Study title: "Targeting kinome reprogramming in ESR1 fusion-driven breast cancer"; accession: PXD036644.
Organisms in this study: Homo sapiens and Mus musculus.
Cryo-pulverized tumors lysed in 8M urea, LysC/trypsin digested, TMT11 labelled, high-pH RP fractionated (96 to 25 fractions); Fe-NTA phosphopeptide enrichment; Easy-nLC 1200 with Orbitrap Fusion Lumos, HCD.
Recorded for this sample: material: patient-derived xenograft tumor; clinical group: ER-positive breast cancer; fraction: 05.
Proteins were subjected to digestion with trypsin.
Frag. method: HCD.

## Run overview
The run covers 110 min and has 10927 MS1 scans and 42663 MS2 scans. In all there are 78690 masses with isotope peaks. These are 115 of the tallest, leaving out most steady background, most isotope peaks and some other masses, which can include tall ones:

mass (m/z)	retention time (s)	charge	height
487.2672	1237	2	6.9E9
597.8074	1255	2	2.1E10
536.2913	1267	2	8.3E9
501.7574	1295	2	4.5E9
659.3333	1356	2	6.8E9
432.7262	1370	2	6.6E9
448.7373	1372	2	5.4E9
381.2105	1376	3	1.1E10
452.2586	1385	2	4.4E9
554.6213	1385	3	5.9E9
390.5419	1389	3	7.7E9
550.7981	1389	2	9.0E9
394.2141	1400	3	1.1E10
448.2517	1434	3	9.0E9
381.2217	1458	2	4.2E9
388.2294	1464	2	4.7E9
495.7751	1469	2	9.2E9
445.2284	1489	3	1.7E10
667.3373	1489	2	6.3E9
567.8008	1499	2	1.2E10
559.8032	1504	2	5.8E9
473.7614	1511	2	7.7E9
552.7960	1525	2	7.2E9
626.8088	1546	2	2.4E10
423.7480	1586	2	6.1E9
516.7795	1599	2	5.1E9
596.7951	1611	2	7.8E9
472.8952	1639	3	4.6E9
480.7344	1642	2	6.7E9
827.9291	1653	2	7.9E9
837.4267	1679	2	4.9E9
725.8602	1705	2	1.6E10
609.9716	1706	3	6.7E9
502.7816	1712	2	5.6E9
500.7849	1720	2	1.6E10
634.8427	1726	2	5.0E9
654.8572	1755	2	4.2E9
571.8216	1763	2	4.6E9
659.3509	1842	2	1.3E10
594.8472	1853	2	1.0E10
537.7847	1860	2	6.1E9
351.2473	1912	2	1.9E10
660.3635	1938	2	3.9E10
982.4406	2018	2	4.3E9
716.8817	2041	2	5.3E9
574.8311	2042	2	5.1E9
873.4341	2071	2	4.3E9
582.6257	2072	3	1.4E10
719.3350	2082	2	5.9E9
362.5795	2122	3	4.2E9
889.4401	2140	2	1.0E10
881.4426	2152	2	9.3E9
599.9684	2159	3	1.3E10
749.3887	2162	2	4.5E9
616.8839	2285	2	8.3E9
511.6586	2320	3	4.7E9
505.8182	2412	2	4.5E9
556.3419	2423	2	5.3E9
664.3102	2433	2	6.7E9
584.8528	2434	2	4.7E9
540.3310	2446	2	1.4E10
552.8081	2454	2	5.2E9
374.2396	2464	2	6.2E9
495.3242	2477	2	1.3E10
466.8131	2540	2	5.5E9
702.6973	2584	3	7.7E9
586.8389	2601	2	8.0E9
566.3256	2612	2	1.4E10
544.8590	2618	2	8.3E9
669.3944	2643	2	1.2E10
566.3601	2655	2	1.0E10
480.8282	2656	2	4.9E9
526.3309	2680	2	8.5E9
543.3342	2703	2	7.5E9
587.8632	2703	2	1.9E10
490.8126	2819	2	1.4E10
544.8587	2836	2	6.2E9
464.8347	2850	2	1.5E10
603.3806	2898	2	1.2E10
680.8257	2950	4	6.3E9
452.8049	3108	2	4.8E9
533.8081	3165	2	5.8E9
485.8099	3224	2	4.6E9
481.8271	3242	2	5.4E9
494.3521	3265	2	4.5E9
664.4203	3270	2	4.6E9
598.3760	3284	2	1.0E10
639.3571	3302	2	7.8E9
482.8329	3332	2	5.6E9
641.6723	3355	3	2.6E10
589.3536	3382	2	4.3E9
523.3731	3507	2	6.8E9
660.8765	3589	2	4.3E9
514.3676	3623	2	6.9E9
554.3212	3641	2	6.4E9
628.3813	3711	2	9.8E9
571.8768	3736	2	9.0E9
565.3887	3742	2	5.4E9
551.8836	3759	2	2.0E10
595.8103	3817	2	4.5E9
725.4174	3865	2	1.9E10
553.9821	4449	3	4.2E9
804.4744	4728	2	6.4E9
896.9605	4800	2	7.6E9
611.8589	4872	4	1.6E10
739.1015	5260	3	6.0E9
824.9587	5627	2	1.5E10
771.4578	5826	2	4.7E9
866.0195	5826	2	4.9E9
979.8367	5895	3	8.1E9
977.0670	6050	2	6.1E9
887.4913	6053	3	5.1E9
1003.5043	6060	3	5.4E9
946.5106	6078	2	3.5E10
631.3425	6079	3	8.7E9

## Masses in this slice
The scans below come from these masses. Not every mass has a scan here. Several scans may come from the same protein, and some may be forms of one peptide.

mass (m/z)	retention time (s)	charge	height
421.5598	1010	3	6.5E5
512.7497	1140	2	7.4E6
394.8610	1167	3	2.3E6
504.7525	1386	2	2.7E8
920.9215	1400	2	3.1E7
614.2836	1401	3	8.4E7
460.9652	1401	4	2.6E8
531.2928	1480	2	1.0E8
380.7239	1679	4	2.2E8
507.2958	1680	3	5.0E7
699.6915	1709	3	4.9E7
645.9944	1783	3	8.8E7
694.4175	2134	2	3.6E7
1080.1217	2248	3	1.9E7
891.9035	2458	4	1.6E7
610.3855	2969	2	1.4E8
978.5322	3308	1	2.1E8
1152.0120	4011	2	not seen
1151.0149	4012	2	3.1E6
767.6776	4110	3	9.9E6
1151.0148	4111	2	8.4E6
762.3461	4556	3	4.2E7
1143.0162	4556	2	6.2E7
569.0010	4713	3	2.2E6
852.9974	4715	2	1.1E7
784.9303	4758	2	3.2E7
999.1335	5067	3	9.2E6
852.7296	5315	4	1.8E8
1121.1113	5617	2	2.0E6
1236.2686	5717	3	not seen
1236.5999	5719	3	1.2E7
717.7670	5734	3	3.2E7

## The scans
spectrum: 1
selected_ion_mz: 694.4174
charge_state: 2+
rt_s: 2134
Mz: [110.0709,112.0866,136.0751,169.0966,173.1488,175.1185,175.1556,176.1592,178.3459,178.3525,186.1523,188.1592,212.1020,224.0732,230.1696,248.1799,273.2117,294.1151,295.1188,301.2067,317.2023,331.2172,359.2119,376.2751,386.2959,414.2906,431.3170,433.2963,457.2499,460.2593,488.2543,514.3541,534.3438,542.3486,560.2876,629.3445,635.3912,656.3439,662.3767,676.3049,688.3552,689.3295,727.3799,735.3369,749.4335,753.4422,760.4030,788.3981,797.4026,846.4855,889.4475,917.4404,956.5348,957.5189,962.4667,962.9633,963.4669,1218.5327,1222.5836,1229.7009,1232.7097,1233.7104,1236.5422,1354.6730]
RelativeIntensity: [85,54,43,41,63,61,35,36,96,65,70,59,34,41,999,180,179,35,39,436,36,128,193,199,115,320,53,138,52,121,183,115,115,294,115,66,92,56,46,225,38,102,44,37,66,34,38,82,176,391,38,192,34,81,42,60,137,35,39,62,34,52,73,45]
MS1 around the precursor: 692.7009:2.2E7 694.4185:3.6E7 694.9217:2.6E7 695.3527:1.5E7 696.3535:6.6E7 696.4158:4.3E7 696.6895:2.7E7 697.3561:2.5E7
Marked peaks: 376.2751 = y1; 433.2963 = y2; 534.3438 = y3; 635.3912 = y4; 749.4335 = y5; 846.4855 = y6; 301.2067 = b1; 414.2906 = b2; 542.3486 = b3; 753.4422 = b5; 956.5348 = y7-H2O; 957.5189 = y7-NH3; 273.2117 = a1; 386.2959 = a2; 514.3541 = a3; 230.1696 = tag ion
First choice: [+229.1629]-AIQPNTTGK[+229.1629] [high]
Protein: Moesin (Msn, P26041, Mus musculus) (or a close relative)

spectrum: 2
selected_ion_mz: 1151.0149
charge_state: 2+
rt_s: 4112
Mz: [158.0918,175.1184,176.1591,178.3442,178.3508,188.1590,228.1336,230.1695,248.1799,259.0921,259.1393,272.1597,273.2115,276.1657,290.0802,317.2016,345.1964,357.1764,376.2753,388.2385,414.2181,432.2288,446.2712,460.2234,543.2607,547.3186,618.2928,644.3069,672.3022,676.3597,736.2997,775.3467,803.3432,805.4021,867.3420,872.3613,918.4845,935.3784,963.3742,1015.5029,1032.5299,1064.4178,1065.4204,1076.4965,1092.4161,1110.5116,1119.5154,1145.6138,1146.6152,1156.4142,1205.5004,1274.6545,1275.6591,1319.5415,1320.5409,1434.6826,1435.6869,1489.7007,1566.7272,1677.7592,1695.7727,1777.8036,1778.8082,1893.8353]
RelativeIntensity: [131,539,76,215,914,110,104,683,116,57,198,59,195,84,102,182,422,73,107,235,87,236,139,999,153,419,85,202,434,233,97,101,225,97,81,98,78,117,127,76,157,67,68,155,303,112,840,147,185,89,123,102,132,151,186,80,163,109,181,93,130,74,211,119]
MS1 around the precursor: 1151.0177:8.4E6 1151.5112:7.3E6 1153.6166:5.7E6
Marked peaks: 175.1184 = y1; 276.1657 = y2; 446.2712 = y4; 547.3186 = y5; 676.3597 = y6; 805.4021 = y7; 918.4845 = y8; 1032.5299 = y9; 1145.6138 = y10; 1274.6545 = y11; 1434.6826 = y12; 345.1964 = b1; 460.2234 = b2; 736.2997 = b4; 867.3420 = b5; 1156.4142 = b7; 158.0918 = y1-NH3; 259.1393 = y2-NH3; 1015.5029 = y9-NH3; 1777.8036 = y15-CH4SO; 543.2607 = b3-CH4SO; 672.3022 = b4-CH4SO; 803.3432 = b5-CH4SO; 963.3742 = b6-CH4SO; 1092.4161 = b7-CH4SO; 1205.5004 = b8-CH4SO; 1319.5415 = b9-CH4SO; 317.2016 = a1; 432.2288 = a2; 272.1597 = int TGL; 357.1764 = int ELN; 230.1695 = tag ion; 1146.6152 = y10 M+1; 1275.6591 = y11 M+1; 1320.5409 = b9-CH4SO M+1
First choice: [+229.1629]-DDM[+15.9949]EMC[+57.0215]ELNLEETGLTR [fairly high]
Protein: Unconventional myosin-VI (MYO6, Q9UM54)

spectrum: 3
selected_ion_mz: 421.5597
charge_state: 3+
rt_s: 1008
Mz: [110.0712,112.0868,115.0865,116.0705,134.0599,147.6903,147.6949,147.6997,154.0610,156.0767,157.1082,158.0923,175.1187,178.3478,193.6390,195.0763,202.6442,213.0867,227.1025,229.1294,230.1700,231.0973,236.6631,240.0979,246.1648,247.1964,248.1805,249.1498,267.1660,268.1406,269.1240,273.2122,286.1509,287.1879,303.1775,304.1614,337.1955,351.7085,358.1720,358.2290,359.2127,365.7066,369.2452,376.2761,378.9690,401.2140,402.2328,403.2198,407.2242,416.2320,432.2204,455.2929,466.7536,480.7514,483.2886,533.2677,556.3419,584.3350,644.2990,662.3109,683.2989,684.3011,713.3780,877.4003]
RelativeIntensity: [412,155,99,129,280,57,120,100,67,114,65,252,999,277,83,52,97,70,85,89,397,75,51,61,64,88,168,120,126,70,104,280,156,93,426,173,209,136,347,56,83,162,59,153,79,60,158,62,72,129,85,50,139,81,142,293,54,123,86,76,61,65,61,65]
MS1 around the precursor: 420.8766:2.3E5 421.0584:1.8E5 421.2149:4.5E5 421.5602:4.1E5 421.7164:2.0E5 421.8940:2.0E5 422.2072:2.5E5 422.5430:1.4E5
Marked peaks: 175.1187 = y1; 303.1775 = y2; 432.2204 = y3; 533.2677 = y4; 662.3109 = y5; 877.4003 = y7; 193.6390 = b1(2+); 365.7066 = b4(2+); 416.2320 = b5(2+); 480.7514 = b6(2+); 157.1082 = y1-H2O; 158.0923 = y1-NH3; 286.1509 = y2-NH3; 644.2990 = y5-H2O; 483.2886 = b2-NH3; 584.3350 = b3-NH3; 713.3780 = b4-NH3; 407.2242 = b5-H2O(2+); 112.0868 = imm. R-NH3; 230.1700 = tag ion
First choice: [+229.1629]-RNTETEQR [high]
Protein: Unconventional myosin-VI (MYO6, Q9UM54)

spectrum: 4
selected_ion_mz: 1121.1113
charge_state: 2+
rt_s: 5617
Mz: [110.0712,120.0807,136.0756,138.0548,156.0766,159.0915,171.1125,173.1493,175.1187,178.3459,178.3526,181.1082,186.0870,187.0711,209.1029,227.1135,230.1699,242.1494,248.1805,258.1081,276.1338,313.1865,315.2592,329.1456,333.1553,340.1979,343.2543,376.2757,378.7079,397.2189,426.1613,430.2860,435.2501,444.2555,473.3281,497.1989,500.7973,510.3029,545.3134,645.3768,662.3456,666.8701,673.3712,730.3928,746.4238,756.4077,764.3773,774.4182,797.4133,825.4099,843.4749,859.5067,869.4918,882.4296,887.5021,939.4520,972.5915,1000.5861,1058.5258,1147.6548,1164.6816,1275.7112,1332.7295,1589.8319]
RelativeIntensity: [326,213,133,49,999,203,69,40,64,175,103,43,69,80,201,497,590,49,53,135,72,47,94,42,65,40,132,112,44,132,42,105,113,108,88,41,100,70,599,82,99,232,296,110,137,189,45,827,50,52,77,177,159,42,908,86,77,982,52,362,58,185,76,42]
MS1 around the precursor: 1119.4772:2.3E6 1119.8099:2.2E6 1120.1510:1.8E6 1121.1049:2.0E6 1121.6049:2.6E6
Marked peaks: 156.0766 = y1; 227.1135 = y2; 340.1979 = y3; 397.2189 = y4; 510.3029 = y5; 343.2543 = b1; 430.2860 = b2; 545.3134 = b3; 673.3712 = b4; 774.4182 = b5; 887.5021 = b6; 1000.5861 = b7; 1147.6548 = b8; 1275.7112 = b9; 1332.7295 = b10; 1589.8319 = b13; 209.1029 = y2-H2O; 756.4077 = b5-H2O; 869.4918 = b6-H2O; 315.2592 = a1; 645.3768 = a4; 746.4238 = a5; 859.5067 = a6; 972.5915 = a7; 171.1125 = int LG; 186.0870 = int QG; 187.0711 = int GE; 242.1494 = int ALG; 258.1081 = int AGE; 276.1338 = int FQ; 313.1865 = int AALG; 329.1456 = int AGEA; 333.1553 = int FQG; 110.0712 = imm. H; 120.0807 = imm. F; 230.1699 = tag ion
First choice: [+229.1629]-LSDQTILFQGAGEAALGIAH [high]
Protein: NADP-dependent malic enzyme (ME1, P48163)

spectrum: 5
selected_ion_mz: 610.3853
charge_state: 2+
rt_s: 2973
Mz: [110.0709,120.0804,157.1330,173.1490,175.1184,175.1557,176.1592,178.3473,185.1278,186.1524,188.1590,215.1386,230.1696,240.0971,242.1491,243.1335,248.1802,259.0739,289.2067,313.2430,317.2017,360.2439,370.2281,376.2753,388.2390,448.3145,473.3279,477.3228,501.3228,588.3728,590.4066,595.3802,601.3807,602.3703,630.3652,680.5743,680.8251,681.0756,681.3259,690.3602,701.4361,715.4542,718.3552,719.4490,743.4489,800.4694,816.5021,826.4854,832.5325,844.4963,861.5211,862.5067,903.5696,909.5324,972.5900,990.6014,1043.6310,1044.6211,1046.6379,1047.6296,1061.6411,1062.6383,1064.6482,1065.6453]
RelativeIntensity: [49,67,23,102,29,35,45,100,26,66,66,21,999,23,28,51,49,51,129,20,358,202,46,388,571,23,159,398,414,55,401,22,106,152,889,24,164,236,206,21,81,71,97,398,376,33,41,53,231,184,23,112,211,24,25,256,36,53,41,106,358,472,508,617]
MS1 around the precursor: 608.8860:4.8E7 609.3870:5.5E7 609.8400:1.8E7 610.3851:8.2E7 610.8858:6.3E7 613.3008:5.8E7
Marked peaks: 376.2753 = y1; 477.3228 = y2; 590.4066 = y3; 719.4490 = y4; 832.5325 = y5; 903.5696 = y6; 317.2017 = b1; 388.2390 = b2; 501.3228 = b3; 630.3652 = b4; 743.4489 = b5; 844.4963 = b6; 701.4361 = y4-H2O; 370.2281 = b2-H2O; 826.4854 = b6-H2O; 289.2067 = a1; 360.2439 = a2; 473.3279 = a3; 602.3703 = a4; 715.4542 = a5; 816.5021 = a6; 601.3807 = parent-H2O(2+); 157.1330 = int AI-CO; 185.1278 = int AI; 215.1386 = int LT; 243.1335 = int IE; 230.1696 = tag ion
First choice: [+229.1629]-SAIELTK[+229.1629] [high]
Protein: Engulfment and cell motility protein 2 (ELMO2, Q96JJ3)

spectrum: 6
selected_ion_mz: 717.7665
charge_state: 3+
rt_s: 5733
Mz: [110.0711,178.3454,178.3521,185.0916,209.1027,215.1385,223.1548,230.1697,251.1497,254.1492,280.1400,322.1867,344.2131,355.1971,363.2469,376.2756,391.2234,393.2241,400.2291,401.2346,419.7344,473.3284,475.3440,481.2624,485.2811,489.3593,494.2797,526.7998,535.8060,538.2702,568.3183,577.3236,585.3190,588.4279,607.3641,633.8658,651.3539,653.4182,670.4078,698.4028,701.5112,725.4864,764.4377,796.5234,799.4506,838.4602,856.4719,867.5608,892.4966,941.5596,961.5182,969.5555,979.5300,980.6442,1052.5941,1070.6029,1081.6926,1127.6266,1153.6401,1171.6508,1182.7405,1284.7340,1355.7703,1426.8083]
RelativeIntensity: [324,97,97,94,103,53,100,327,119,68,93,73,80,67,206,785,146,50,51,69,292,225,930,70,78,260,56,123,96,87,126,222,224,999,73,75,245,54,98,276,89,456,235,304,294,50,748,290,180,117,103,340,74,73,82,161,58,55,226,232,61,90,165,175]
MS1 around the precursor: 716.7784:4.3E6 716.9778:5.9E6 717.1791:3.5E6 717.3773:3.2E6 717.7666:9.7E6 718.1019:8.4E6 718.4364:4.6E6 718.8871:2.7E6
Marked peaks: 376.2756 = y1; 475.3440 = y2; 588.4279 = y3; 725.4864 = y4; 363.2469 = y4(2+); 796.5234 = y5; 867.5608 = y6; 980.6442 = y7; 1081.6926 = y8; 1182.7405 = y9; 344.2131 = b1; 401.2346 = b2; 585.3190 = b4; 698.4028 = b5; 799.4506 = b6; 856.4719 = b7; 969.5555 = b8; 1070.6029 = b9; 1171.6508 = b10; 1284.7340 = b11; 1355.7703 = b12; 1426.8083 = b13; 481.2624 = b3-NH3; 838.4602 = b7-H2O; 1052.5941 = b9-H2O; 1153.6401 = b10-H2O; 670.4078 = a5; 941.5596 = a8; 185.0916 = int PS; 209.1027 = int AH; 215.1385 = int LT; 223.1548 = int HL-CO; 251.1497 = int HL; 280.1400 = int AAH; 322.1867 = int AHL; 355.1971 = int GPSL; 393.2241 = int IAAH; 110.0711 = imm. H; 230.1697 = tag ion
First choice: [+229.1629]-NGPSLTGLTTIAAHLVK[+229.1629] [high]
Protein: Eukaryotic translation elongation factor 1 epsilon-1 (EEF1E1, O43324)

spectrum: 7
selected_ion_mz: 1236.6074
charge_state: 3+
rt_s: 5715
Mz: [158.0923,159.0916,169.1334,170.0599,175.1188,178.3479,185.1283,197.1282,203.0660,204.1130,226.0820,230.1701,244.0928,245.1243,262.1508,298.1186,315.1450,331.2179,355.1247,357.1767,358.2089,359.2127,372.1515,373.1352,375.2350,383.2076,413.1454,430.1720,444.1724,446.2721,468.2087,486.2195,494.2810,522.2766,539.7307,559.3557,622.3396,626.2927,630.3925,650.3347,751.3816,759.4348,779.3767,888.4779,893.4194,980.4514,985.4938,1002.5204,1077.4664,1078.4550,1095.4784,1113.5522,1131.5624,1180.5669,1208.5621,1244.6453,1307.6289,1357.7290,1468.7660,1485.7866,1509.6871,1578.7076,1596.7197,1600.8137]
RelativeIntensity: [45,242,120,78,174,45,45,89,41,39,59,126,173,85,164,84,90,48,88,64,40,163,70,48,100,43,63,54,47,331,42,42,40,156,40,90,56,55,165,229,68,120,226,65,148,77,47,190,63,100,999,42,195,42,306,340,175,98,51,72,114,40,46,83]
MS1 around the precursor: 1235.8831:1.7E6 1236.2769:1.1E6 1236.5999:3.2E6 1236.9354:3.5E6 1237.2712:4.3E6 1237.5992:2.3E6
Marked peaks: 175.1188 = y1; 262.1508 = y2; 375.2350 = y3; 446.2721 = y4; 559.3557 = y5; 630.3925 = y6; 759.4348 = y7; 888.4779 = y8; 1002.5204 = y9; 1131.5624 = y10; 1244.6453 = y11; 1357.7290 = y12; 1485.7866 = y13; 1600.8137 = y14; 359.2127 = b1; 522.2766 = b2; 650.3347 = b3; 779.3767 = b4; 893.4194 = b5; 980.4514 = b6; 1095.4784 = b7; 1208.5621 = b8; 1307.6289 = b9; 1509.6871 = b11; 1596.7197 = b12; 158.0923 = y1-NH3; 245.1243 = y2-NH3; 358.2089 = y3-NH3; 985.4938 = y9-NH3; 1113.5522 = y10-H2O; 1468.7660 = y13-NH3; 1077.4664 = b7-H2O; 1078.4550 = b7-NH3; 1578.7076 = b12-H2O; 331.2179 = a1; 494.2810 = a2; 622.3396 = a3; 751.3816 = a4; 1180.5669 = a8; 169.1334 = int PV-CO; 185.1283 = int AI; 197.1282 = int PV; 203.0660 = int SD; 226.0820 = int EN-H2O; 244.0928 = int EN; 315.1450 = int WQ; 355.1247 = int ENE-H2O; 357.1767 = int DQI; 372.1515 = int QEN; 373.1352 = int ENE; 383.2076 = int PVW; 430.1720 = int WQD; 444.1724 = int NEEA; 486.2195 = int LENE; 626.2927 = int PVWQD; 159.0916 = imm. W; 230.1701 = tag ion
First choice: [+229.1629]-EYQENSDIVSDSPVWQDQILENEEAIALSR via the M+1 peak [high]
Protein: Rab proteins geranylgeranyltransferase component A 1 (CHM, P24386)

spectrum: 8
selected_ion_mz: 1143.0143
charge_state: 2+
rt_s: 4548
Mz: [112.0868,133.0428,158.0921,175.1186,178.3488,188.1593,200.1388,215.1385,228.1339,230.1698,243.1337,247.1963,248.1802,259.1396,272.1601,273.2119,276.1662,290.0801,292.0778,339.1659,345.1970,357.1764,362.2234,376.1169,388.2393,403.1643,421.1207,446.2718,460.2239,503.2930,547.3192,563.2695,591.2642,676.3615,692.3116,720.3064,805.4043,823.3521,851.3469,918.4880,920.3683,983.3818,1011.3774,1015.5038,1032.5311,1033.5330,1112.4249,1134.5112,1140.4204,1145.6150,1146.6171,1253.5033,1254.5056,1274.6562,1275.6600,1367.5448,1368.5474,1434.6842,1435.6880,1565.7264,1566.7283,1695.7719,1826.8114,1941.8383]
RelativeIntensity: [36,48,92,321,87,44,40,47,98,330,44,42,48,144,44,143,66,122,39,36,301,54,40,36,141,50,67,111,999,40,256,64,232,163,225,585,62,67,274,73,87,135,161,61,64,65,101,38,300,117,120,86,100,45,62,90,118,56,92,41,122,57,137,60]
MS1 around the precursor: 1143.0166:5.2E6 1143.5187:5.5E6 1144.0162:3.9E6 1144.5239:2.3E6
Relative to scan 2, the neutral mass is about 16.00 Da lighter. Shared peaks include that scan's y5, y6, y7, y8, y9, y10, y11 and y12. Shifted by that mass: that scan's b4 to 720.3064, b5 to 851.3469, b7 to 1140.4204.
Marked peaks: 175.1186 = y1; 276.1662 = y2; 446.2718 = y4; 547.3192 = y5; 676.3615 = y6; 805.4043 = y7; 918.4880 = y8; 1032.5311 = y9; 1145.6150 = y10; 1274.6562 = y11; 1434.6842 = y12; 1565.7264 = y13; 345.1970 = b1; 460.2239 = b2; 591.2642 = b3; 720.3064 = b4; 851.3469 = b5; 1011.3774 = b6; 1140.4204 = b7; 1253.5033 = b8; 1367.5448 = b9; 158.0921 = y1-NH3; 259.1396 = y2-NH3; 1015.5038 = y9-NH3; 563.2695 = a3; 692.3116 = a4; 823.3521 = a5; 983.3818 = a6; 1112.4249 = a7; 1134.5112 = parent-NH3(2+); 200.1388 = int LN-CO; 215.1385 = int LT; 228.1339 = int LN; 243.1337 = int EL; 272.1601 = int TGL; 290.0801 = int C[+57.0215]E; 292.0778 = int MC[+57.0215]; 339.1659 = int ELN-H2O; 357.1764 = int ELN; 376.1169 = int DME; 403.1643 = int C[+57.0215]EL; 421.1207 = int EMC[+57.0215]; 112.0868 = imm. R-NH3; 133.0428 = imm. C(cam); 230.1698 = tag ion; 1033.5330 = y9 M+1; 1146.6171 = y10 M+1; 1254.5056 = b8 M+1; 1275.6600 = y11 M+1; 1368.5474 = b9 M+1; 1435.6880 = y12 M+1
First choice: [+229.1629]-DDMEMC[+57.0215]ELNLEETGLTR [high]
Protein: Unconventional myosin-VI (MYO6, Q9UM54)

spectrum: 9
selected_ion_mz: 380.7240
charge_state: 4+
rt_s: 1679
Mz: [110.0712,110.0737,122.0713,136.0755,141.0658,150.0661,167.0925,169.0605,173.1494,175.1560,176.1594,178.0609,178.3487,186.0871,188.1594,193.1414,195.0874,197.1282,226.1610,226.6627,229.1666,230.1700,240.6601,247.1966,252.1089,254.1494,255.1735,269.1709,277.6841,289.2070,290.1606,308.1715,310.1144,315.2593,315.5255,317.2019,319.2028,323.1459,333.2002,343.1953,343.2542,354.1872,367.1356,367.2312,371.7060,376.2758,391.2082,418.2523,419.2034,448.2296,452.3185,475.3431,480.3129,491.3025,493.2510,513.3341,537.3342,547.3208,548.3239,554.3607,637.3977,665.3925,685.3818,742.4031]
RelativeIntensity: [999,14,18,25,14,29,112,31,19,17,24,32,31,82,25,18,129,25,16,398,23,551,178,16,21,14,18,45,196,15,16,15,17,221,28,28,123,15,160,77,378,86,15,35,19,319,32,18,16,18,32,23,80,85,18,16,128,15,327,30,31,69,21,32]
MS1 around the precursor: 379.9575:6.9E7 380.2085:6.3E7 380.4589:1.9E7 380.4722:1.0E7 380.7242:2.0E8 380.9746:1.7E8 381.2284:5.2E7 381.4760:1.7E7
Marked peaks: 376.2758 = y1; 491.3025 = y2; 548.3239 = y3; 685.3818 = y4; 343.1953 = y4(2+); 742.4031 = y5; 371.7060 = y5(2+); 343.2542 = b1; 480.3129 = b2; 240.6601 = b2(2+); 537.3342 = b3; 269.1709 = b3(2+); 665.3925 = b4; 333.2002 = b4(2+); 418.2523 = b6(2+); 315.2593 = a1; 452.3185 = a2; 637.3977 = a4; 167.0925 = int HG-CO; 186.0871 = int GQ; 195.0874 = int HG; 252.1089 = int GHG; 308.1715 = int LGH; 310.1144 = int HGD; 323.1459 = int HGQ; 367.1356 = int GHGD; 110.0712 = imm. H; 230.1700 = tag ion
First choice: [+229.1629]-LHGQLGHGDK[+229.1629] [high]
Protein: Serine/threonine-protein kinase Nek9 (NEK9, Q8TD19)

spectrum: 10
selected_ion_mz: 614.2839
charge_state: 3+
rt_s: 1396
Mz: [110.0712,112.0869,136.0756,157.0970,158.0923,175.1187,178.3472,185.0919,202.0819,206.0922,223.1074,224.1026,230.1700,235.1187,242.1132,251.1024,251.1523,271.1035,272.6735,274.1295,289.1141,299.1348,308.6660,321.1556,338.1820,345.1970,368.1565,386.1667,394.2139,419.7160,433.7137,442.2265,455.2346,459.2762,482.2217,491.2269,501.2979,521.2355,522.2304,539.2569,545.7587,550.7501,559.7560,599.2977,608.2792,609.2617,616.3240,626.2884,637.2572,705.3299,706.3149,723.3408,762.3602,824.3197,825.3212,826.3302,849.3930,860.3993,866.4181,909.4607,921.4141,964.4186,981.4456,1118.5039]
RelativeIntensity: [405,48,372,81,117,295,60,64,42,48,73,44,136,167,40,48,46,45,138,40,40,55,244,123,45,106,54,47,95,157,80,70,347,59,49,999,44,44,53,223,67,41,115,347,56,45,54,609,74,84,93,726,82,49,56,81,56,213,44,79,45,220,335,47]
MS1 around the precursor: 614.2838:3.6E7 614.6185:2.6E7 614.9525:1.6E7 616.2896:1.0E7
Marked peaks: 175.1187 = y1; 338.1820 = y2; 539.2569 = y5; 626.2884 = y6; 723.3408 = y7; 860.3993 = y8; 345.1970 = b1; 501.2979 = b2; 251.1523 = b2(2+); 616.3240 = b3; 308.6660 = b3(2+); 866.4181 = b5; 433.7137 = b5(2+); 981.4456 = b6; 491.2269 = b6(2+); 1118.5039 = b7; 559.7560 = b7(2+); 608.2792 = b8(2+); 158.0923 = y1-NH3; 321.1556 = y2-NH3; 522.2304 = y5-NH3; 609.2617 = y6-NH3; 705.3299 = y7-H2O; 706.3149 = y7-NH3; 599.2977 = b3-NH3; 762.3602 = b4-NH3; 849.3930 = b5-NH3; 964.4186 = b6-NH3; 482.2217 = b6-H2O(2+); 550.7501 = b7-H2O(2+); 157.0970 = int PS-CO; 185.0919 = int PS; 202.0819 = int SGG; 223.1074 = int YS-CO; 224.1026 = int PSG-H2O; 235.1187 = int HP; 242.1132 = int PSG; 251.1024 = int YS; 289.1141 = int SGGS; 299.1348 = int PSGG; 386.1667 = int PSGGS; 110.0712 = imm. H; 112.0869 = imm. R-NH3; 136.0756 = imm. Y; 230.1700 = tag ion
First choice: [+229.1629]-DRDYSDHPSGGSYR [high]
Protein: RNA-binding motif protein, X chromosome (RBMX, P38159) (or a close relative)

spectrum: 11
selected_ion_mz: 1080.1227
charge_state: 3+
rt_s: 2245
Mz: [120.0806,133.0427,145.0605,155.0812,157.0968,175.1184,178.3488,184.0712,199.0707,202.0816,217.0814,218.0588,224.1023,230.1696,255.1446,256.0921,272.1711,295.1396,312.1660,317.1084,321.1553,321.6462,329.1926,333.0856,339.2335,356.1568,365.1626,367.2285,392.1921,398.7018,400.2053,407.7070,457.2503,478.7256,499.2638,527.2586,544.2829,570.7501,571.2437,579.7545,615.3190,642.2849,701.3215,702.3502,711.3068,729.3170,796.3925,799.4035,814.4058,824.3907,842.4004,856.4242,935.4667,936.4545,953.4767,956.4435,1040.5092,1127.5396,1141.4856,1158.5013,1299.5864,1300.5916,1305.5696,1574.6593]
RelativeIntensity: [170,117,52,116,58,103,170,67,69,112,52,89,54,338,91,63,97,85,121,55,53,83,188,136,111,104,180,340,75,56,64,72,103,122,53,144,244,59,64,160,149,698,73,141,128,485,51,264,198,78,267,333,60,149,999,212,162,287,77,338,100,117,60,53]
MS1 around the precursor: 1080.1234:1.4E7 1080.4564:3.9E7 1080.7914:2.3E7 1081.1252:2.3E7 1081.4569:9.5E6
Marked peaks: 175.1184 = y1; 272.1711 = y2; 329.1926 = y3; 457.2503 = y4; 544.2829 = y5; 615.3190 = y6; 702.3502 = y7; 799.4035 = y8; 400.2053 = y8(2+); 856.4242 = y9; 953.4767 = y10; 1040.5092 = y11; 1127.5396 = y12; 1299.5864 = y14; 367.2285 = b1; 527.2586 = b2; 642.2849 = b3; 321.6462 = b3(2+); 729.3170 = b4; 365.1626 = b4(2+); 842.4004 = b5; 956.4435 = b6; 478.7256 = b6(2+); 1158.5013 = b8; 579.7545 = b8(2+); 1305.5696 = b9; 255.1446 = y2-NH3; 312.1660 = y3-NH3; 935.4667 = y10-H2O; 936.4545 = y10-NH3; 711.3068 = b4-H2O; 356.1568 = b4-H2O(2+); 824.3907 = b5-H2O; 1141.4856 = b8-NH3; 570.7501 = b8-H2O(2+); 571.2437 = b8-NH3(2+); 339.2335 = a1; 499.2638 = a2; 701.3215 = a4; 814.4058 = a5; 145.0605 = int GS; 155.0812 = int PG; 184.0712 = int NS-H2O; 199.0707 = int SE-H2O; 202.0816 = int NS; 217.0814 = int SE; 218.0588 = int GC[+57.0215]; 317.1084 = int NSD; 333.0856 = int C[+57.0215]GD; 120.0806 = imm. F; 133.0427 = imm. C(cam); 230.1696 = tag ion; 1300.5916 = y14 M+1
First choice: [+229.1629]-HC[+57.0215]DSINSDFGSESGGC[+57.0215]GDSSPGPSASQGPR [high]
Protein: Serine/threonine-protein kinase Nek9 (NEK9, Q8TD19)

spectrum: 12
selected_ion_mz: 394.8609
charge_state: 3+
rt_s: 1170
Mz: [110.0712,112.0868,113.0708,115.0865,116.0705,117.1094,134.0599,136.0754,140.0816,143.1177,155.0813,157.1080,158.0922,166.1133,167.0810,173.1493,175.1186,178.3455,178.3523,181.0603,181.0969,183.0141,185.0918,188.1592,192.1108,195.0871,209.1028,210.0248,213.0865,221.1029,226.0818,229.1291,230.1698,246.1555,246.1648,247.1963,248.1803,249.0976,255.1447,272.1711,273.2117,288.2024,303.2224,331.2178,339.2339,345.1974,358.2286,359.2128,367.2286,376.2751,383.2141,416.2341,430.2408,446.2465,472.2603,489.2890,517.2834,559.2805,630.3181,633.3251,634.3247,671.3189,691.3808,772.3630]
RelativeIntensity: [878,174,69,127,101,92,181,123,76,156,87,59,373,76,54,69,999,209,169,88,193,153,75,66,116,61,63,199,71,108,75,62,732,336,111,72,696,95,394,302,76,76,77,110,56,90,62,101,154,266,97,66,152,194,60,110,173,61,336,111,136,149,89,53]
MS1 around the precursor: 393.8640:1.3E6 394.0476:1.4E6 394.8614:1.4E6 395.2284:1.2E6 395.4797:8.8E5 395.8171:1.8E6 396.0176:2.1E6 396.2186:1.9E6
Marked peaks: nothing assigned
First choice: unidentified

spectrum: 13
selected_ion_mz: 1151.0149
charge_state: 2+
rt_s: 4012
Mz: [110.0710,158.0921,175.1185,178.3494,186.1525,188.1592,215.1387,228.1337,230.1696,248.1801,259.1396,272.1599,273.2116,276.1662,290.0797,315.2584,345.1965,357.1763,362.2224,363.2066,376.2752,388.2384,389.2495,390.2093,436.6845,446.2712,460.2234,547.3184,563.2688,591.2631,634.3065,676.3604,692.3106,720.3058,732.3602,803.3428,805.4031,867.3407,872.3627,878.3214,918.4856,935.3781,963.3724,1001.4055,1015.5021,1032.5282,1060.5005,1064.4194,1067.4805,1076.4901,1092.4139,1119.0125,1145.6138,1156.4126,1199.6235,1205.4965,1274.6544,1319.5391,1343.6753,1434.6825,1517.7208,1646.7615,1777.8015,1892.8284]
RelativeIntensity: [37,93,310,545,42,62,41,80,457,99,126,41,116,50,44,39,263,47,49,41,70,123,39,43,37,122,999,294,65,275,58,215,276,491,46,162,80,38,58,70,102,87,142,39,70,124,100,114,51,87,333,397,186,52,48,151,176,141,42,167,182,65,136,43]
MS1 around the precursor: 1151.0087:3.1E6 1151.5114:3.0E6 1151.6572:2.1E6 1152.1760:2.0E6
Same precursor as scan 2, but 2 min earlier. A modification may sit on another residue here, which would move the fragments between the two sites. Recurring here: that scan's y5, y6, y7, y8, y9, y10, y11 and y12.
Marked peaks: 175.1185 = y1; 276.1662 = y2; 389.2495 = y3; 446.2712 = y4; 547.3184 = y5; 676.3604 = y6; 805.4031 = y7; 918.4856 = y8; 1032.5282 = y9; 1145.6138 = y10; 1274.6544 = y11; 1434.6825 = y12; 345.1965 = b1; 460.2234 = b2; 591.2631 = b3; 720.3058 = b4; 867.3407 = b5; 1156.4126 = b7; 158.0921 = y1-NH3; 259.1396 = y2-NH3; 1015.5021 = y9-NH3; 1517.7208 = y13-CH4SO; 1646.7615 = y14-CH4SO; 1777.8015 = y15-CH4SO; 1892.8284 = y16-CH4SO; 803.3428 = b5-CH4SO; 963.3724 = b6-CH4SO; 1092.4139 = b7-CH4SO; 1205.4965 = b8-CH4SO; 1319.5391 = b9-CH4SO; 563.2688 = a3; 692.3106 = a4; 1119.0125 = parent-CH4SO(2+); 215.1387 = int LT; 228.1337 = int LN; 272.1599 = int TGL; 290.0797 = int C[+57.0215]E; 357.1763 = int ELN; 230.1696 = tag ion
First choice: [+229.1629]-DDMEM[+15.9949]C[+57.0215]ELNLEETGLTR [high]
Protein: Unconventional myosin-VI (MYO6, Q9UM54)

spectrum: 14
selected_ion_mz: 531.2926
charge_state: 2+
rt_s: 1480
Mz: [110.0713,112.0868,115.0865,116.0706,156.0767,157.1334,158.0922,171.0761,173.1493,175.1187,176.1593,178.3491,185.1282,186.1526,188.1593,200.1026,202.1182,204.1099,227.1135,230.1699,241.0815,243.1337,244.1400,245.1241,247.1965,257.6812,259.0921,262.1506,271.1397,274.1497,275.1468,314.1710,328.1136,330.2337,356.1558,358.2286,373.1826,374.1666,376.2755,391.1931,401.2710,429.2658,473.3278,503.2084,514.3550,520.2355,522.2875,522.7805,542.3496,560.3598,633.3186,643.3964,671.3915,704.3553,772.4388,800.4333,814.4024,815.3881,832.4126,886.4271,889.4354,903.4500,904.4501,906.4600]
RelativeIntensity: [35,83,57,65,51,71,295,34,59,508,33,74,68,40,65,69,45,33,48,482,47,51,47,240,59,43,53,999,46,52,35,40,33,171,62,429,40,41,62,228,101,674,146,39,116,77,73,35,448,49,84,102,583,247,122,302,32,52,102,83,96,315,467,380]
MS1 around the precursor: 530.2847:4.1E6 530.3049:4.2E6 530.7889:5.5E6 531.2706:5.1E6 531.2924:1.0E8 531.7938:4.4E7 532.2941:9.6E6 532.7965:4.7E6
Marked peaks: 175.1187 = y1; 262.1506 = y2; 391.1931 = y3; 520.2355 = y4; 633.3186 = y5; 704.3553 = y6; 358.2286 = b1; 429.2658 = b2; 542.3496 = b3; 671.3915 = b4; 800.4333 = b5; 158.0922 = y1-NH3; 244.1400 = y2-H2O; 245.1241 = y2-NH3; 373.1826 = y3-H2O; 374.1666 = y3-NH3; 503.2084 = y4-NH3; 330.2337 = a1; 401.2710 = a2; 514.3550 = a3; 643.3964 = a4; 772.4388 = a5; 522.2875 = parent-H2O(2+); 522.7805 = parent-NH3(2+); 157.1334 = int AI-CO; 185.1282 = int AI; 241.0815 = int EE-H2O; 243.1337 = int IE; 259.0921 = int EE; 314.1710 = int AIE; 112.0868 = imm. R-NH3; 230.1699 = tag ion
First choice: [+229.1629]-QAIEESR [fairly high]; alternatively [+229.1629]-QALEESR [very low]
Mass alone cannot separate the I and L versions.
Protein: OTU domain-containing protein 4 (OTUD4, Q01804) (or a close relative)

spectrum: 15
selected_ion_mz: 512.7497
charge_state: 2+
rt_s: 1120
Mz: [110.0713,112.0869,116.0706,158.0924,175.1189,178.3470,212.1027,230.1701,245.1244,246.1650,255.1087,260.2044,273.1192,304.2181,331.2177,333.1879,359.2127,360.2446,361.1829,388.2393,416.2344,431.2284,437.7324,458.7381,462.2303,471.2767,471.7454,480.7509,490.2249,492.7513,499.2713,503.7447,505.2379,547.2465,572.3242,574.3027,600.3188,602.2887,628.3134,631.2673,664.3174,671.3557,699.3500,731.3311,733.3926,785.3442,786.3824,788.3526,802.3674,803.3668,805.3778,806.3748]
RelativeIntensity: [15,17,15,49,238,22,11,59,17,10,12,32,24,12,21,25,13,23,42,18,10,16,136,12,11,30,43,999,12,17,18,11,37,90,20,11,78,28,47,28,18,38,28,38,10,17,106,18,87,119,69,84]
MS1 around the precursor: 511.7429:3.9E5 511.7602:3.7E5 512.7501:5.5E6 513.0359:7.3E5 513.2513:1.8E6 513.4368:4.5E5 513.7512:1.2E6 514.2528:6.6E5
Marked peaks: 175.1189 = y1; 361.1829 = y3; 490.2249 = y4; 388.2393 = b2; 664.3174 = b4; 158.0924 = y1-NH3; 273.1192 = y2-NH3; 471.2767 = b3-CH4SO; 600.3188 = b4-CH4SO; 671.3557 = b5-CH4SO; 786.3824 = b6-CH4SO; 360.2446 = a2; 480.7509 = parent-CH4SO(2+); 503.7447 = parent-H2O(2+); 112.0869 = imm. R-NH3; 230.1701 = tag ion
First choice: [+229.1629]-GTM[+15.9949]EADR [fairly high]
Protein: Serine/threonine-protein kinase Nek9 (NEK9, Q8TD19)

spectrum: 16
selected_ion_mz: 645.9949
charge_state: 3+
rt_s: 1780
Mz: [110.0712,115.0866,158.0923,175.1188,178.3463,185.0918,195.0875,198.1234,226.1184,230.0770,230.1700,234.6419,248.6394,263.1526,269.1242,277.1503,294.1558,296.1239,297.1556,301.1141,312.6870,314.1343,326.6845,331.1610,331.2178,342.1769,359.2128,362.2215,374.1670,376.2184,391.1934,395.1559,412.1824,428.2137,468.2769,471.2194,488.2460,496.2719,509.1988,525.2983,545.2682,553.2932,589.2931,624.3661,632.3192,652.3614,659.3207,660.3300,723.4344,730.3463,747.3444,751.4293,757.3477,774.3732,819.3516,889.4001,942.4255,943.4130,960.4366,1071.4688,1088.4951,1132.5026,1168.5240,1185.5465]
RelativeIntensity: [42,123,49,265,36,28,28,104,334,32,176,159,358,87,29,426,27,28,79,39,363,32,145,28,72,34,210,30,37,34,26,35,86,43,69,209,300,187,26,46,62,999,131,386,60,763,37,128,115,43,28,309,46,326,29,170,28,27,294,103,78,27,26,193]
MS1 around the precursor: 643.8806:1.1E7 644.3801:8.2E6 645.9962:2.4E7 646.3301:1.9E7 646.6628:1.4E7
Marked peaks: 175.1188 = y1; 391.1934 = y3; 488.2460 = y4; 589.2931 = y5; 660.3300 = y6; 774.3732 = y7; 889.4001 = y8; 960.4366 = y9; 1088.4951 = y10; 1185.5465 = y11; 359.2128 = b1; 496.2719 = b2; 248.6394 = b2(2+); 553.2932 = b3; 277.1503 = b3(2+); 652.3614 = b4; 326.6845 = b4(2+); 751.4293 = b5; 376.2184 = b5(2+); 158.0923 = y1-NH3; 374.1670 = y3-NH3; 471.2194 = y4-NH3; 757.3477 = y7-NH3; 942.4255 = y9-H2O; 943.4130 = y9-NH3; 1071.4688 = y10-NH3; 1168.5240 = y11-NH3; 331.2178 = a1; 468.2769 = a2; 525.2983 = a3; 624.3661 = a4; 723.4344 = a5; 185.0918 = int PS; 195.0875 = int HG; 198.1234 = int PQ-CO; 226.1184 = int PQ; 230.0770 = int DN; 294.1558 = int HGV; 296.1239 = int PSE-H2O; 297.1556 = int PQA; 301.1141 = int ADN; 314.1343 = int PSE; 412.1824 = int PQAD; 110.0712 = imm. H; 230.1700 = tag ion
First choice: [+229.1629]-EHGVVPQADNATPSER [high]
Protein: DnaJ homolog subfamily C member 2 (DNAJC2, Q99543)
Probable second peptide in the scan: [+229.1629]-AQDDC[+57.0215]LPSR, charge 2, m/z 645.82; its peaks: 632.3192 = y5; 659.3207 = b4; 747.3444 = y6; 819.3516 = b5

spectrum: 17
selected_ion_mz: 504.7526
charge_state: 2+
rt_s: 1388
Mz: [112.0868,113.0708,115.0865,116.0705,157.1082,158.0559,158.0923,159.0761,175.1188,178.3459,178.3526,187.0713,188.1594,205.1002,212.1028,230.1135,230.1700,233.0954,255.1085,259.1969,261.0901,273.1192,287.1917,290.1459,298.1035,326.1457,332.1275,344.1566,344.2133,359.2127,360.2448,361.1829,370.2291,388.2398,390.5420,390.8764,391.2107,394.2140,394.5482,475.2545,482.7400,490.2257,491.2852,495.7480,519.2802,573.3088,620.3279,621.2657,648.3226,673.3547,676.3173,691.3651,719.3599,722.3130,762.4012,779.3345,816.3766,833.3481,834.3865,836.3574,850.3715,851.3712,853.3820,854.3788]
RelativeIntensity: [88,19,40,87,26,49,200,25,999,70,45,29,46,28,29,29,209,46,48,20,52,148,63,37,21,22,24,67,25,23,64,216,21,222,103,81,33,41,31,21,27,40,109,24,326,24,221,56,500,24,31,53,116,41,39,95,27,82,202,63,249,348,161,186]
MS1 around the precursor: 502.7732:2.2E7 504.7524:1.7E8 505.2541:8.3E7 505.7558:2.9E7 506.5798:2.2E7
Against scan 15, the neutral mass is about 15.99 Da lighter. The peaks in common include scan 15's b2, y1, y3 and y4. Moved by the same mass: scan 15's b4 to 648.3226.
Marked peaks: 175.1188 = y1; 290.1459 = y2; 361.1829 = y3; 490.2257 = y4; 621.2657 = y5; 722.3130 = y6; 287.1917 = b1; 388.2398 = b2; 519.2802 = b3; 648.3226 = b4; 719.3599 = b5; 834.3865 = b6; 157.1082 = y1-H2O; 158.0923 = y1-NH3; 273.1192 = y2-NH3; 344.1566 = y3-NH3; 370.2291 = b2-H2O; 816.3766 = b6-H2O; 259.1969 = a1; 360.2448 = a2; 491.2852 = a3; 620.3279 = a4; 691.3651 = a5; 495.7480 = parent-H2O(2+); 159.0761 = int AD-CO; 187.0713 = int AD; 205.1002 = int TM-CO; 233.0954 = int TM; 261.0901 = int ME; 332.1275 = int MEA; 112.0868 = imm. R-NH3; 230.1700 = tag ion
First choice: [+229.1629]-GTMEADR [high]
Protein: Serine/threonine-protein kinase Nek9 (NEK9, Q8TD19)

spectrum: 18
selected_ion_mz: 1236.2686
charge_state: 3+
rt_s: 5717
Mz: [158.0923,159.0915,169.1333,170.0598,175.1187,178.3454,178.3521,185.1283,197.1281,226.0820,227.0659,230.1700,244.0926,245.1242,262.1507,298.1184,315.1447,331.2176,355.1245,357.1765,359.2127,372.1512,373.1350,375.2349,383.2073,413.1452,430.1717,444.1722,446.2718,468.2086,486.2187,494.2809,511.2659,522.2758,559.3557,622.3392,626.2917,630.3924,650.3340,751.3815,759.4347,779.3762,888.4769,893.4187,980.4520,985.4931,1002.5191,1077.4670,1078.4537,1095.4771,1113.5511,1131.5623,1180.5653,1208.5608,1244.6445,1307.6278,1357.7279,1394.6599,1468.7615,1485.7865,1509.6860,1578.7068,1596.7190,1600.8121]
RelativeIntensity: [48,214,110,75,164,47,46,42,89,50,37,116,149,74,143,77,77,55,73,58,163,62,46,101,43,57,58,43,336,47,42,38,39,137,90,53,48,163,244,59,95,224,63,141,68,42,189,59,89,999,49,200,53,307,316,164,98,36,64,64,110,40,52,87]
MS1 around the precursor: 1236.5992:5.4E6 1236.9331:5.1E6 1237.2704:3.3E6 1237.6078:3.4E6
Marked peaks: 175.1187 = y1; 262.1507 = y2; 375.2349 = y3; 446.2718 = y4; 559.3557 = y5; 630.3924 = y6; 759.4347 = y7; 888.4769 = y8; 1002.5191 = y9; 1131.5623 = y10; 1244.6445 = y11; 1357.7279 = y12; 1485.7865 = y13; 1600.8121 = y14; 359.2127 = b1; 522.2758 = b2; 650.3340 = b3; 779.3762 = b4; 893.4187 = b5; 980.4520 = b6; 1095.4771 = b7; 1208.5608 = b8; 1307.6278 = b9; 1394.6599 = b10; 1509.6860 = b11; 1596.7190 = b12; 158.0923 = y1-NH3; 245.1242 = y2-NH3; 985.4931 = y9-NH3; 1113.5511 = y10-H2O; 1468.7615 = y13-NH3; 1077.4670 = b7-H2O; 1078.4537 = b7-NH3; 1578.7068 = b12-H2O; 331.2176 = a1; 494.2809 = a2; 622.3392 = a3; 751.3815 = a4; 1180.5653 = a8; 169.1333 = int PV-CO; 185.1283 = int AI; 197.1281 = int PV; 226.0820 = int EN-H2O; 244.0926 = int EN; 315.1447 = int WQ; 355.1245 = int ENE-H2O; 357.1765 = int DQI; 372.1512 = int QEN; 373.1350 = int ENE; 383.2073 = int PVW; 430.1717 = int WQD; 444.1722 = int NEEA; 486.2187 = int LENE; 511.2659 = int PVWQ; 626.2917 = int PVWQD; 159.0915 = imm. W; 230.1700 = tag ion
First choice: [+229.1629]-EYQENSDIVSDSPVWQDQILENEEAIALSR [high]
Protein: Rab proteins geranylgeranyltransferase component A 1 (CHM, P24386)

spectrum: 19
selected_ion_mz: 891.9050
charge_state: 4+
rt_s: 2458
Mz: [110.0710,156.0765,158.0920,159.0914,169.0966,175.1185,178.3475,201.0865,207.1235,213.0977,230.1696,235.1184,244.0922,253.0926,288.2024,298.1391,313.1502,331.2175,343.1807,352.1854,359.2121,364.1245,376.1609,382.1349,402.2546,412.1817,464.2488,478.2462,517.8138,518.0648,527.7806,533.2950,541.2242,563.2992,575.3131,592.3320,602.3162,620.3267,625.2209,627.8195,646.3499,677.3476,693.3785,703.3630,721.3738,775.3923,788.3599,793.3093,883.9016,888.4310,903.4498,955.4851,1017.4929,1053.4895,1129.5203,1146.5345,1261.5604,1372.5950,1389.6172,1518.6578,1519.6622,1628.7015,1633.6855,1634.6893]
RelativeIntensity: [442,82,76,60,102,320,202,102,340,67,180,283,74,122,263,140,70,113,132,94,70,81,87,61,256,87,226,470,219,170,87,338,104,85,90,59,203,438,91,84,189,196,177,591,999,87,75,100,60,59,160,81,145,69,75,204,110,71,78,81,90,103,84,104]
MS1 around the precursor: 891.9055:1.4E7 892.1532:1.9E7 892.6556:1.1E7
Marked peaks: 175.1185 = y1; 288.2024 = y2; 575.3131 = y5; 646.3499 = y6; 775.3923 = y7; 903.4498 = y9; 1017.4929 = y10; 1146.5345 = y11; 1261.5604 = y12; 1389.6172 = y13; 1518.6578 = y14; 1633.6855 = y15; 331.2175 = b1; 402.2546 = b2; 533.2950 = b3; 620.3267 = b4; 721.3738 = b5; 955.4851 = b7; 478.2462 = b7(2+); 527.7806 = b8(2+); 563.2992 = b9(2+); 627.8195 = b10(2+); 158.0920 = y1-NH3; 1372.5950 = y13-NH3; 602.3162 = b4-H2O; 703.3630 = b5-H2O; 592.3320 = a4; 693.3785 = a5; 169.0966 = int PA; 201.0865 = int AE; 207.1235 = int PH-CO; 235.1184 = int PH; 244.0922 = int EN; 253.0926 = int HD; 298.1391 = int AEP; 364.1245 = int EHD-H2O; 382.1349 = int EHD; 412.1817 = int PAEN; 541.2242 = int PAENE; 110.0710 = imm. H; 230.1696 = tag ion; 1519.6622 = y14 M+1; 1634.6893 = y15 M+1
First choice: [+229.1629]-TAMSTPHVAEPAENEHDEQDENGAEASAELR [high]
Protein: Moesin (Msn, P26041, Mus musculus)

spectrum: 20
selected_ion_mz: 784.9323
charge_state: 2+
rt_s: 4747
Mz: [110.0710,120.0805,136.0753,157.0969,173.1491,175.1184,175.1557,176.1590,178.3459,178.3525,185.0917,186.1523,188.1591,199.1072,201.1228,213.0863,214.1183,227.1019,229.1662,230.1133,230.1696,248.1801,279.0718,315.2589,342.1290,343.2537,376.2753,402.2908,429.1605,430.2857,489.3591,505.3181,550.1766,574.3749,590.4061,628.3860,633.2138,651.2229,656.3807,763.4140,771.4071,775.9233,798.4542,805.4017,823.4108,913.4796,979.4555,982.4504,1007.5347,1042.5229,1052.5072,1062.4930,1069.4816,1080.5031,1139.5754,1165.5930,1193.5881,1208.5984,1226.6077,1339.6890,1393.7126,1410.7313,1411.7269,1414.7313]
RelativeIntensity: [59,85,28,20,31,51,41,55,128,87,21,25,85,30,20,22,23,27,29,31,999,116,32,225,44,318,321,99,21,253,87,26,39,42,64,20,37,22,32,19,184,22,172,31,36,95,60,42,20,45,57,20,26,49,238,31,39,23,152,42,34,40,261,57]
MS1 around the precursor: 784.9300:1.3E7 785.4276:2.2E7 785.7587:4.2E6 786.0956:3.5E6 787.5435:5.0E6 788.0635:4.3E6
Marked peaks: nothing assigned
First choice: no peptide assigned

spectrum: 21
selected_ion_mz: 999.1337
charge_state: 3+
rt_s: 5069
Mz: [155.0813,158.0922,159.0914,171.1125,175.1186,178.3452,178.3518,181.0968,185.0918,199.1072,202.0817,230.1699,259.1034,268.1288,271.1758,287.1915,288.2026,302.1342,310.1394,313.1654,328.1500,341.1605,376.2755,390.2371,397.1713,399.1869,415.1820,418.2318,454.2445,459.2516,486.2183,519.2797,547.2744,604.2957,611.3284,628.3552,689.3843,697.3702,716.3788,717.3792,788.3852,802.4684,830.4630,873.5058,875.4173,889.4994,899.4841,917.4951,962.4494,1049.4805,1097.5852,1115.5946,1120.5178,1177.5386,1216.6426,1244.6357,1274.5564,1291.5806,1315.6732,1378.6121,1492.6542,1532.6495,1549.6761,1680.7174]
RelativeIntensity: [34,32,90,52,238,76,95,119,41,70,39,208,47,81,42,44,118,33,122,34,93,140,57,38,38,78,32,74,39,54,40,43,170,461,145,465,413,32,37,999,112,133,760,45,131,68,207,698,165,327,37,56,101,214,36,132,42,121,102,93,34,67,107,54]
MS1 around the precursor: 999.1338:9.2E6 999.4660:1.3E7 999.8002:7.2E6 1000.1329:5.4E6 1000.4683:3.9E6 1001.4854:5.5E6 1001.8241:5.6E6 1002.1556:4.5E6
Marked peaks: 175.1186 = y1; 288.2026 = y2; 628.3552 = y5; 788.3852 = y6; 875.4173 = y7; 962.4494 = y8; 1049.4805 = y9; 1120.5178 = y10; 1177.5386 = y11; 1291.5806 = y12; 1378.6121 = y13; 1492.6542 = y14; 1549.6761 = y15; 1680.7174 = y16; 287.1915 = b1; 418.2318 = b2; 547.2744 = b3; 604.2957 = b4; 717.3792 = b5; 830.4630 = b6; 917.4951 = b7; 1115.5946 = b9; 1244.6357 = b10; 1315.6732 = b11; 158.0922 = y1-NH3; 271.1758 = y2-NH3; 611.3284 = y5-NH3; 1274.5564 = y12-NH3; 1532.6495 = y15-NH3; 899.4841 = b7-H2O; 1097.5852 = b9-H2O; 390.2371 = a2; 519.2797 = a3; 689.3843 = a5; 802.4684 = a6; 889.4994 = a7; 1216.6426 = a10; 155.0813 = int PG; 171.1125 = int GL; 181.0968 = int PT-H2O; 185.0918 = int SP; 199.1072 = int PT; 202.0817 = int NS; 259.1034 = int GNS; 302.1342 = int TEA; 310.1394 = int PTE-H2O; 328.1500 = int PTE; 341.1605 = int PGW; 399.1869 = int PTEA; 415.1820 = int SPTE; 454.2445 = int PGWL; 159.0914 = imm. W; 230.1699 = tag ion
First choice: [+229.1629]-GMEGLISPTEAMGNSNGASSSC[+57.0215]PGWLR [high]
Protein: Serine/threonine-protein kinase Nek9 (NEK9, Q8TD19)

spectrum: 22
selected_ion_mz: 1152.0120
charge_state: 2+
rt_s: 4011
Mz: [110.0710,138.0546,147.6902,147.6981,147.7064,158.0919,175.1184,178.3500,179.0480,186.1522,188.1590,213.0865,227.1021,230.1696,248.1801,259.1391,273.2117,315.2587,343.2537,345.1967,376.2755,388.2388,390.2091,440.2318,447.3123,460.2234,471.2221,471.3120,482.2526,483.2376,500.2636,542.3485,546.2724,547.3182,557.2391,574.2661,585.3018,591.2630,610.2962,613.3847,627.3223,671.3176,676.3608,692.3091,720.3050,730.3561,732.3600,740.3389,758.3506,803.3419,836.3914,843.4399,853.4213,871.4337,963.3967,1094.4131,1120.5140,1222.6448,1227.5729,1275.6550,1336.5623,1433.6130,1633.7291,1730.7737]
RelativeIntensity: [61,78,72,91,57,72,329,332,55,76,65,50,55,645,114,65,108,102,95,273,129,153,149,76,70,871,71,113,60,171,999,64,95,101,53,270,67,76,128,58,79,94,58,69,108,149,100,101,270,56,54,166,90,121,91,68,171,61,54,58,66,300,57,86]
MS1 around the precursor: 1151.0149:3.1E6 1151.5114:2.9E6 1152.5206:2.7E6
Marked peaks: 175.1184 = y1; 547.3182 = y5; 676.3608 = y6; 345.1967 = b1; 460.2234 = b2; 591.2630 = b3; 720.3050 = b4; 158.0919 = y1-NH3; 259.1391 = y2-NH3; 803.3419 = b5-CH4SO; 692.3091 = a4; 230.1696 = tag ion
First choice: [+229.1629]-DDMEM[+15.9949]C[+57.0215]ELNLEETGLTR via the M+2 peak [low]; alternatively [+229.1629]-DDMEM[+15.9949]C[+57.0215]ELN[+0.9840]LEETGLTR via the M+1 peak [very low]
The 1 Da shift has two readings: isotope or deamidation.
Protein: Unconventional myosin-VI (MYO6, Q9UM54)

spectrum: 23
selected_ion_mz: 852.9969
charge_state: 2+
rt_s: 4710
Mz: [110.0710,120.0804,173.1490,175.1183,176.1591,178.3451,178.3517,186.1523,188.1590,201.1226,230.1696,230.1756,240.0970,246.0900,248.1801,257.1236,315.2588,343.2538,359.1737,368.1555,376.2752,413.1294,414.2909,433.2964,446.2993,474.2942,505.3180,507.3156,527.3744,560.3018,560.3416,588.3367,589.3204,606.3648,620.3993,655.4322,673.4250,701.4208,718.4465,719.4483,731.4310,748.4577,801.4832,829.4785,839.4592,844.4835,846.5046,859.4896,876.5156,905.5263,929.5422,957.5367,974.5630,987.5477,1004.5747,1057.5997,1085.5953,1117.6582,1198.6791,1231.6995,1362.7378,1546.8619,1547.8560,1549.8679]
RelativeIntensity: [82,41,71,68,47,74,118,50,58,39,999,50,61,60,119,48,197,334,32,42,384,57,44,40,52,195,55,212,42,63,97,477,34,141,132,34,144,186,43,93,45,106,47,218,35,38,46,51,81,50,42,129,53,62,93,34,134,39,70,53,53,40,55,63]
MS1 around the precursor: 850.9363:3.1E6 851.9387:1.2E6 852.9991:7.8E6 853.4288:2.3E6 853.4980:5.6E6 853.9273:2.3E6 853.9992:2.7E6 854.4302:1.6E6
Marked peaks: 376.2752 = y1; 507.3156 = y2; 620.3993 = y3; 748.4577 = y4; 876.5156 = y5; 1004.5747 = y6; 1117.6582 = y7; 1231.6995 = y8; 1362.7378 = y9; 343.2538 = b1; 474.2942 = b2; 588.3367 = b3; 701.4208 = b4; 829.4785 = b5; 957.5367 = b6; 1085.5953 = b7; 1198.6791 = b8; 731.4310 = y4-NH3; 859.4896 = y5-NH3; 987.5477 = y6-NH3; 315.2588 = a1; 446.2993 = a2; 560.3416 = a3; 673.4250 = a4; 801.4832 = a5; 929.5422 = a6; 1057.5997 = a7; 844.4835 = parent-NH3(2+); 246.0900 = int MN; 257.1236 = int QQ; 359.1737 = int MNI; 230.1696 = tag ion
First choice: [+229.1629]-LMNIQQQLMK[+229.1629] [high]
Protein: A-kinase anchor protein 13 (AKAP13, Q12802)

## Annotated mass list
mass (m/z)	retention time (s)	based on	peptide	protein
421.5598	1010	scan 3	[+229.1629]-RNTETEQR	MYO6
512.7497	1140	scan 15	[+229.1629]-GTM[+15.9949]EADR	NEK9
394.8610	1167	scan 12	unknown	-
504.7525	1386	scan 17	[+229.1629]-GTMEADR	NEK9
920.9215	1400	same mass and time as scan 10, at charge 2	[+229.1629]-DRDYSDHPSGGSYR	RBMX (or a close relative)
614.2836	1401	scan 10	[+229.1629]-DRDYSDHPSGGSYR	RBMX (or a close relative)
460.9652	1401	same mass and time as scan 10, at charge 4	[+229.1629]-DRDYSDHPSGGSYR	RBMX (or a close relative)
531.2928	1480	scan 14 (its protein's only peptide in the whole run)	[+229.1629]-QAIEESR	OTUD4 (or a close relative) (rests on one peptide)
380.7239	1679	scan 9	[+229.1629]-LHGQLGHGDK[+229.1629]	NEK9
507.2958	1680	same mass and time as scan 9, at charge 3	[+229.1629]-LHGQLGHGDK[+229.1629]	NEK9
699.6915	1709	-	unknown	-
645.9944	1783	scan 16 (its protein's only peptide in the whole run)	[+229.1629]-EHGVVPQADNATPSER	DNAJC2 (rests on one peptide)
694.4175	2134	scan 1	[+229.1629]-AIQPNTTGK[+229.1629]	Msn (or a close relative)
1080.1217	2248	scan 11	[+229.1629]-HC[+57.0215]DSINSDFGSESGGC[+57.0215]GDSSPGPSASQGPR	NEK9
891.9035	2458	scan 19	[+229.1629]-TAMSTPHVAEPAENEHDEQDENGAEASAELR	Msn
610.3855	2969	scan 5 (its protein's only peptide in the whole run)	[+229.1629]-SAIELTK[+229.1629]	ELMO2 (rests on one peptide)
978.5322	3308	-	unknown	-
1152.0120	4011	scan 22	[+229.1629]-DDMEM[+15.9949]C[+57.0215]ELNLEETGLTR via the M+2 peak (uncertain)	MYO6
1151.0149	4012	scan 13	[+229.1629]-DDMEM[+15.9949]C[+57.0215]ELNLEETGLTR	MYO6
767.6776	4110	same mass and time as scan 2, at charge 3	[+229.1629]-DDM[+15.9949]EMC[+57.0215]ELNLEETGLTR	MYO6
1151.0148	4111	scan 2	[+229.1629]-DDM[+15.9949]EMC[+57.0215]ELNLEETGLTR	MYO6
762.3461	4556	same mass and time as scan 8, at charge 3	[+229.1629]-DDMEMC[+57.0215]ELNLEETGLTR	MYO6
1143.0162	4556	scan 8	[+229.1629]-DDMEMC[+57.0215]ELNLEETGLTR	MYO6
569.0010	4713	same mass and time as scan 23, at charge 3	[+229.1629]-LMNIQQQLMK[+229.1629]	AKAP13
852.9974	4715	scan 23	[+229.1629]-LMNIQQQLMK[+229.1629]	AKAP13
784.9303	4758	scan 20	unknown	-
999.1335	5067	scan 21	[+229.1629]-GMEGLISPTEAMGNSNGASSSC[+57.0215]PGWLR	NEK9
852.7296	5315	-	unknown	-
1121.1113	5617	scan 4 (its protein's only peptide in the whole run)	[+229.1629]-LSDQTILFQGAGEAALGIAH	ME1 (rests on one peptide)
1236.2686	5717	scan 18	[+229.1629]-EYQENSDIVSDSPVWQDQILENEEAIALSR	CHM
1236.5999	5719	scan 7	[+229.1629]-EYQENSDIVSDSPVWQDQILENEEAIALSR via the M+1 peak	CHM
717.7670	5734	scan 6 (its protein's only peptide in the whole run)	[+229.1629]-NGPSLTGLTTIAAHLVK[+229.1629]	EEF1E1 (rests on one peptide)

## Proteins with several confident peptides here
- Scans 1 and 19: 2 peptides of Moesin (Msn, P26041, Mus musculus). These scans cover residues 19-27 and 465-495 of its 577 residues. 1 of the peptides could also come from a close relative.
- Scans 2, 3, 8, 13 and 22: 2 peptides of Unconventional myosin-VI (MYO6, Q9UM54). These scans cover residues 1131-1138 and 1231-1247 of its 1294 residues.
- Scans 9, 11, 15, 17 and 21: 4 peptides of Serine/threonine-protein kinase Nek9 (NEK9, Q8TD19). These scans cover residues 10-39, 402-411 and 780-813 of its 979 residues.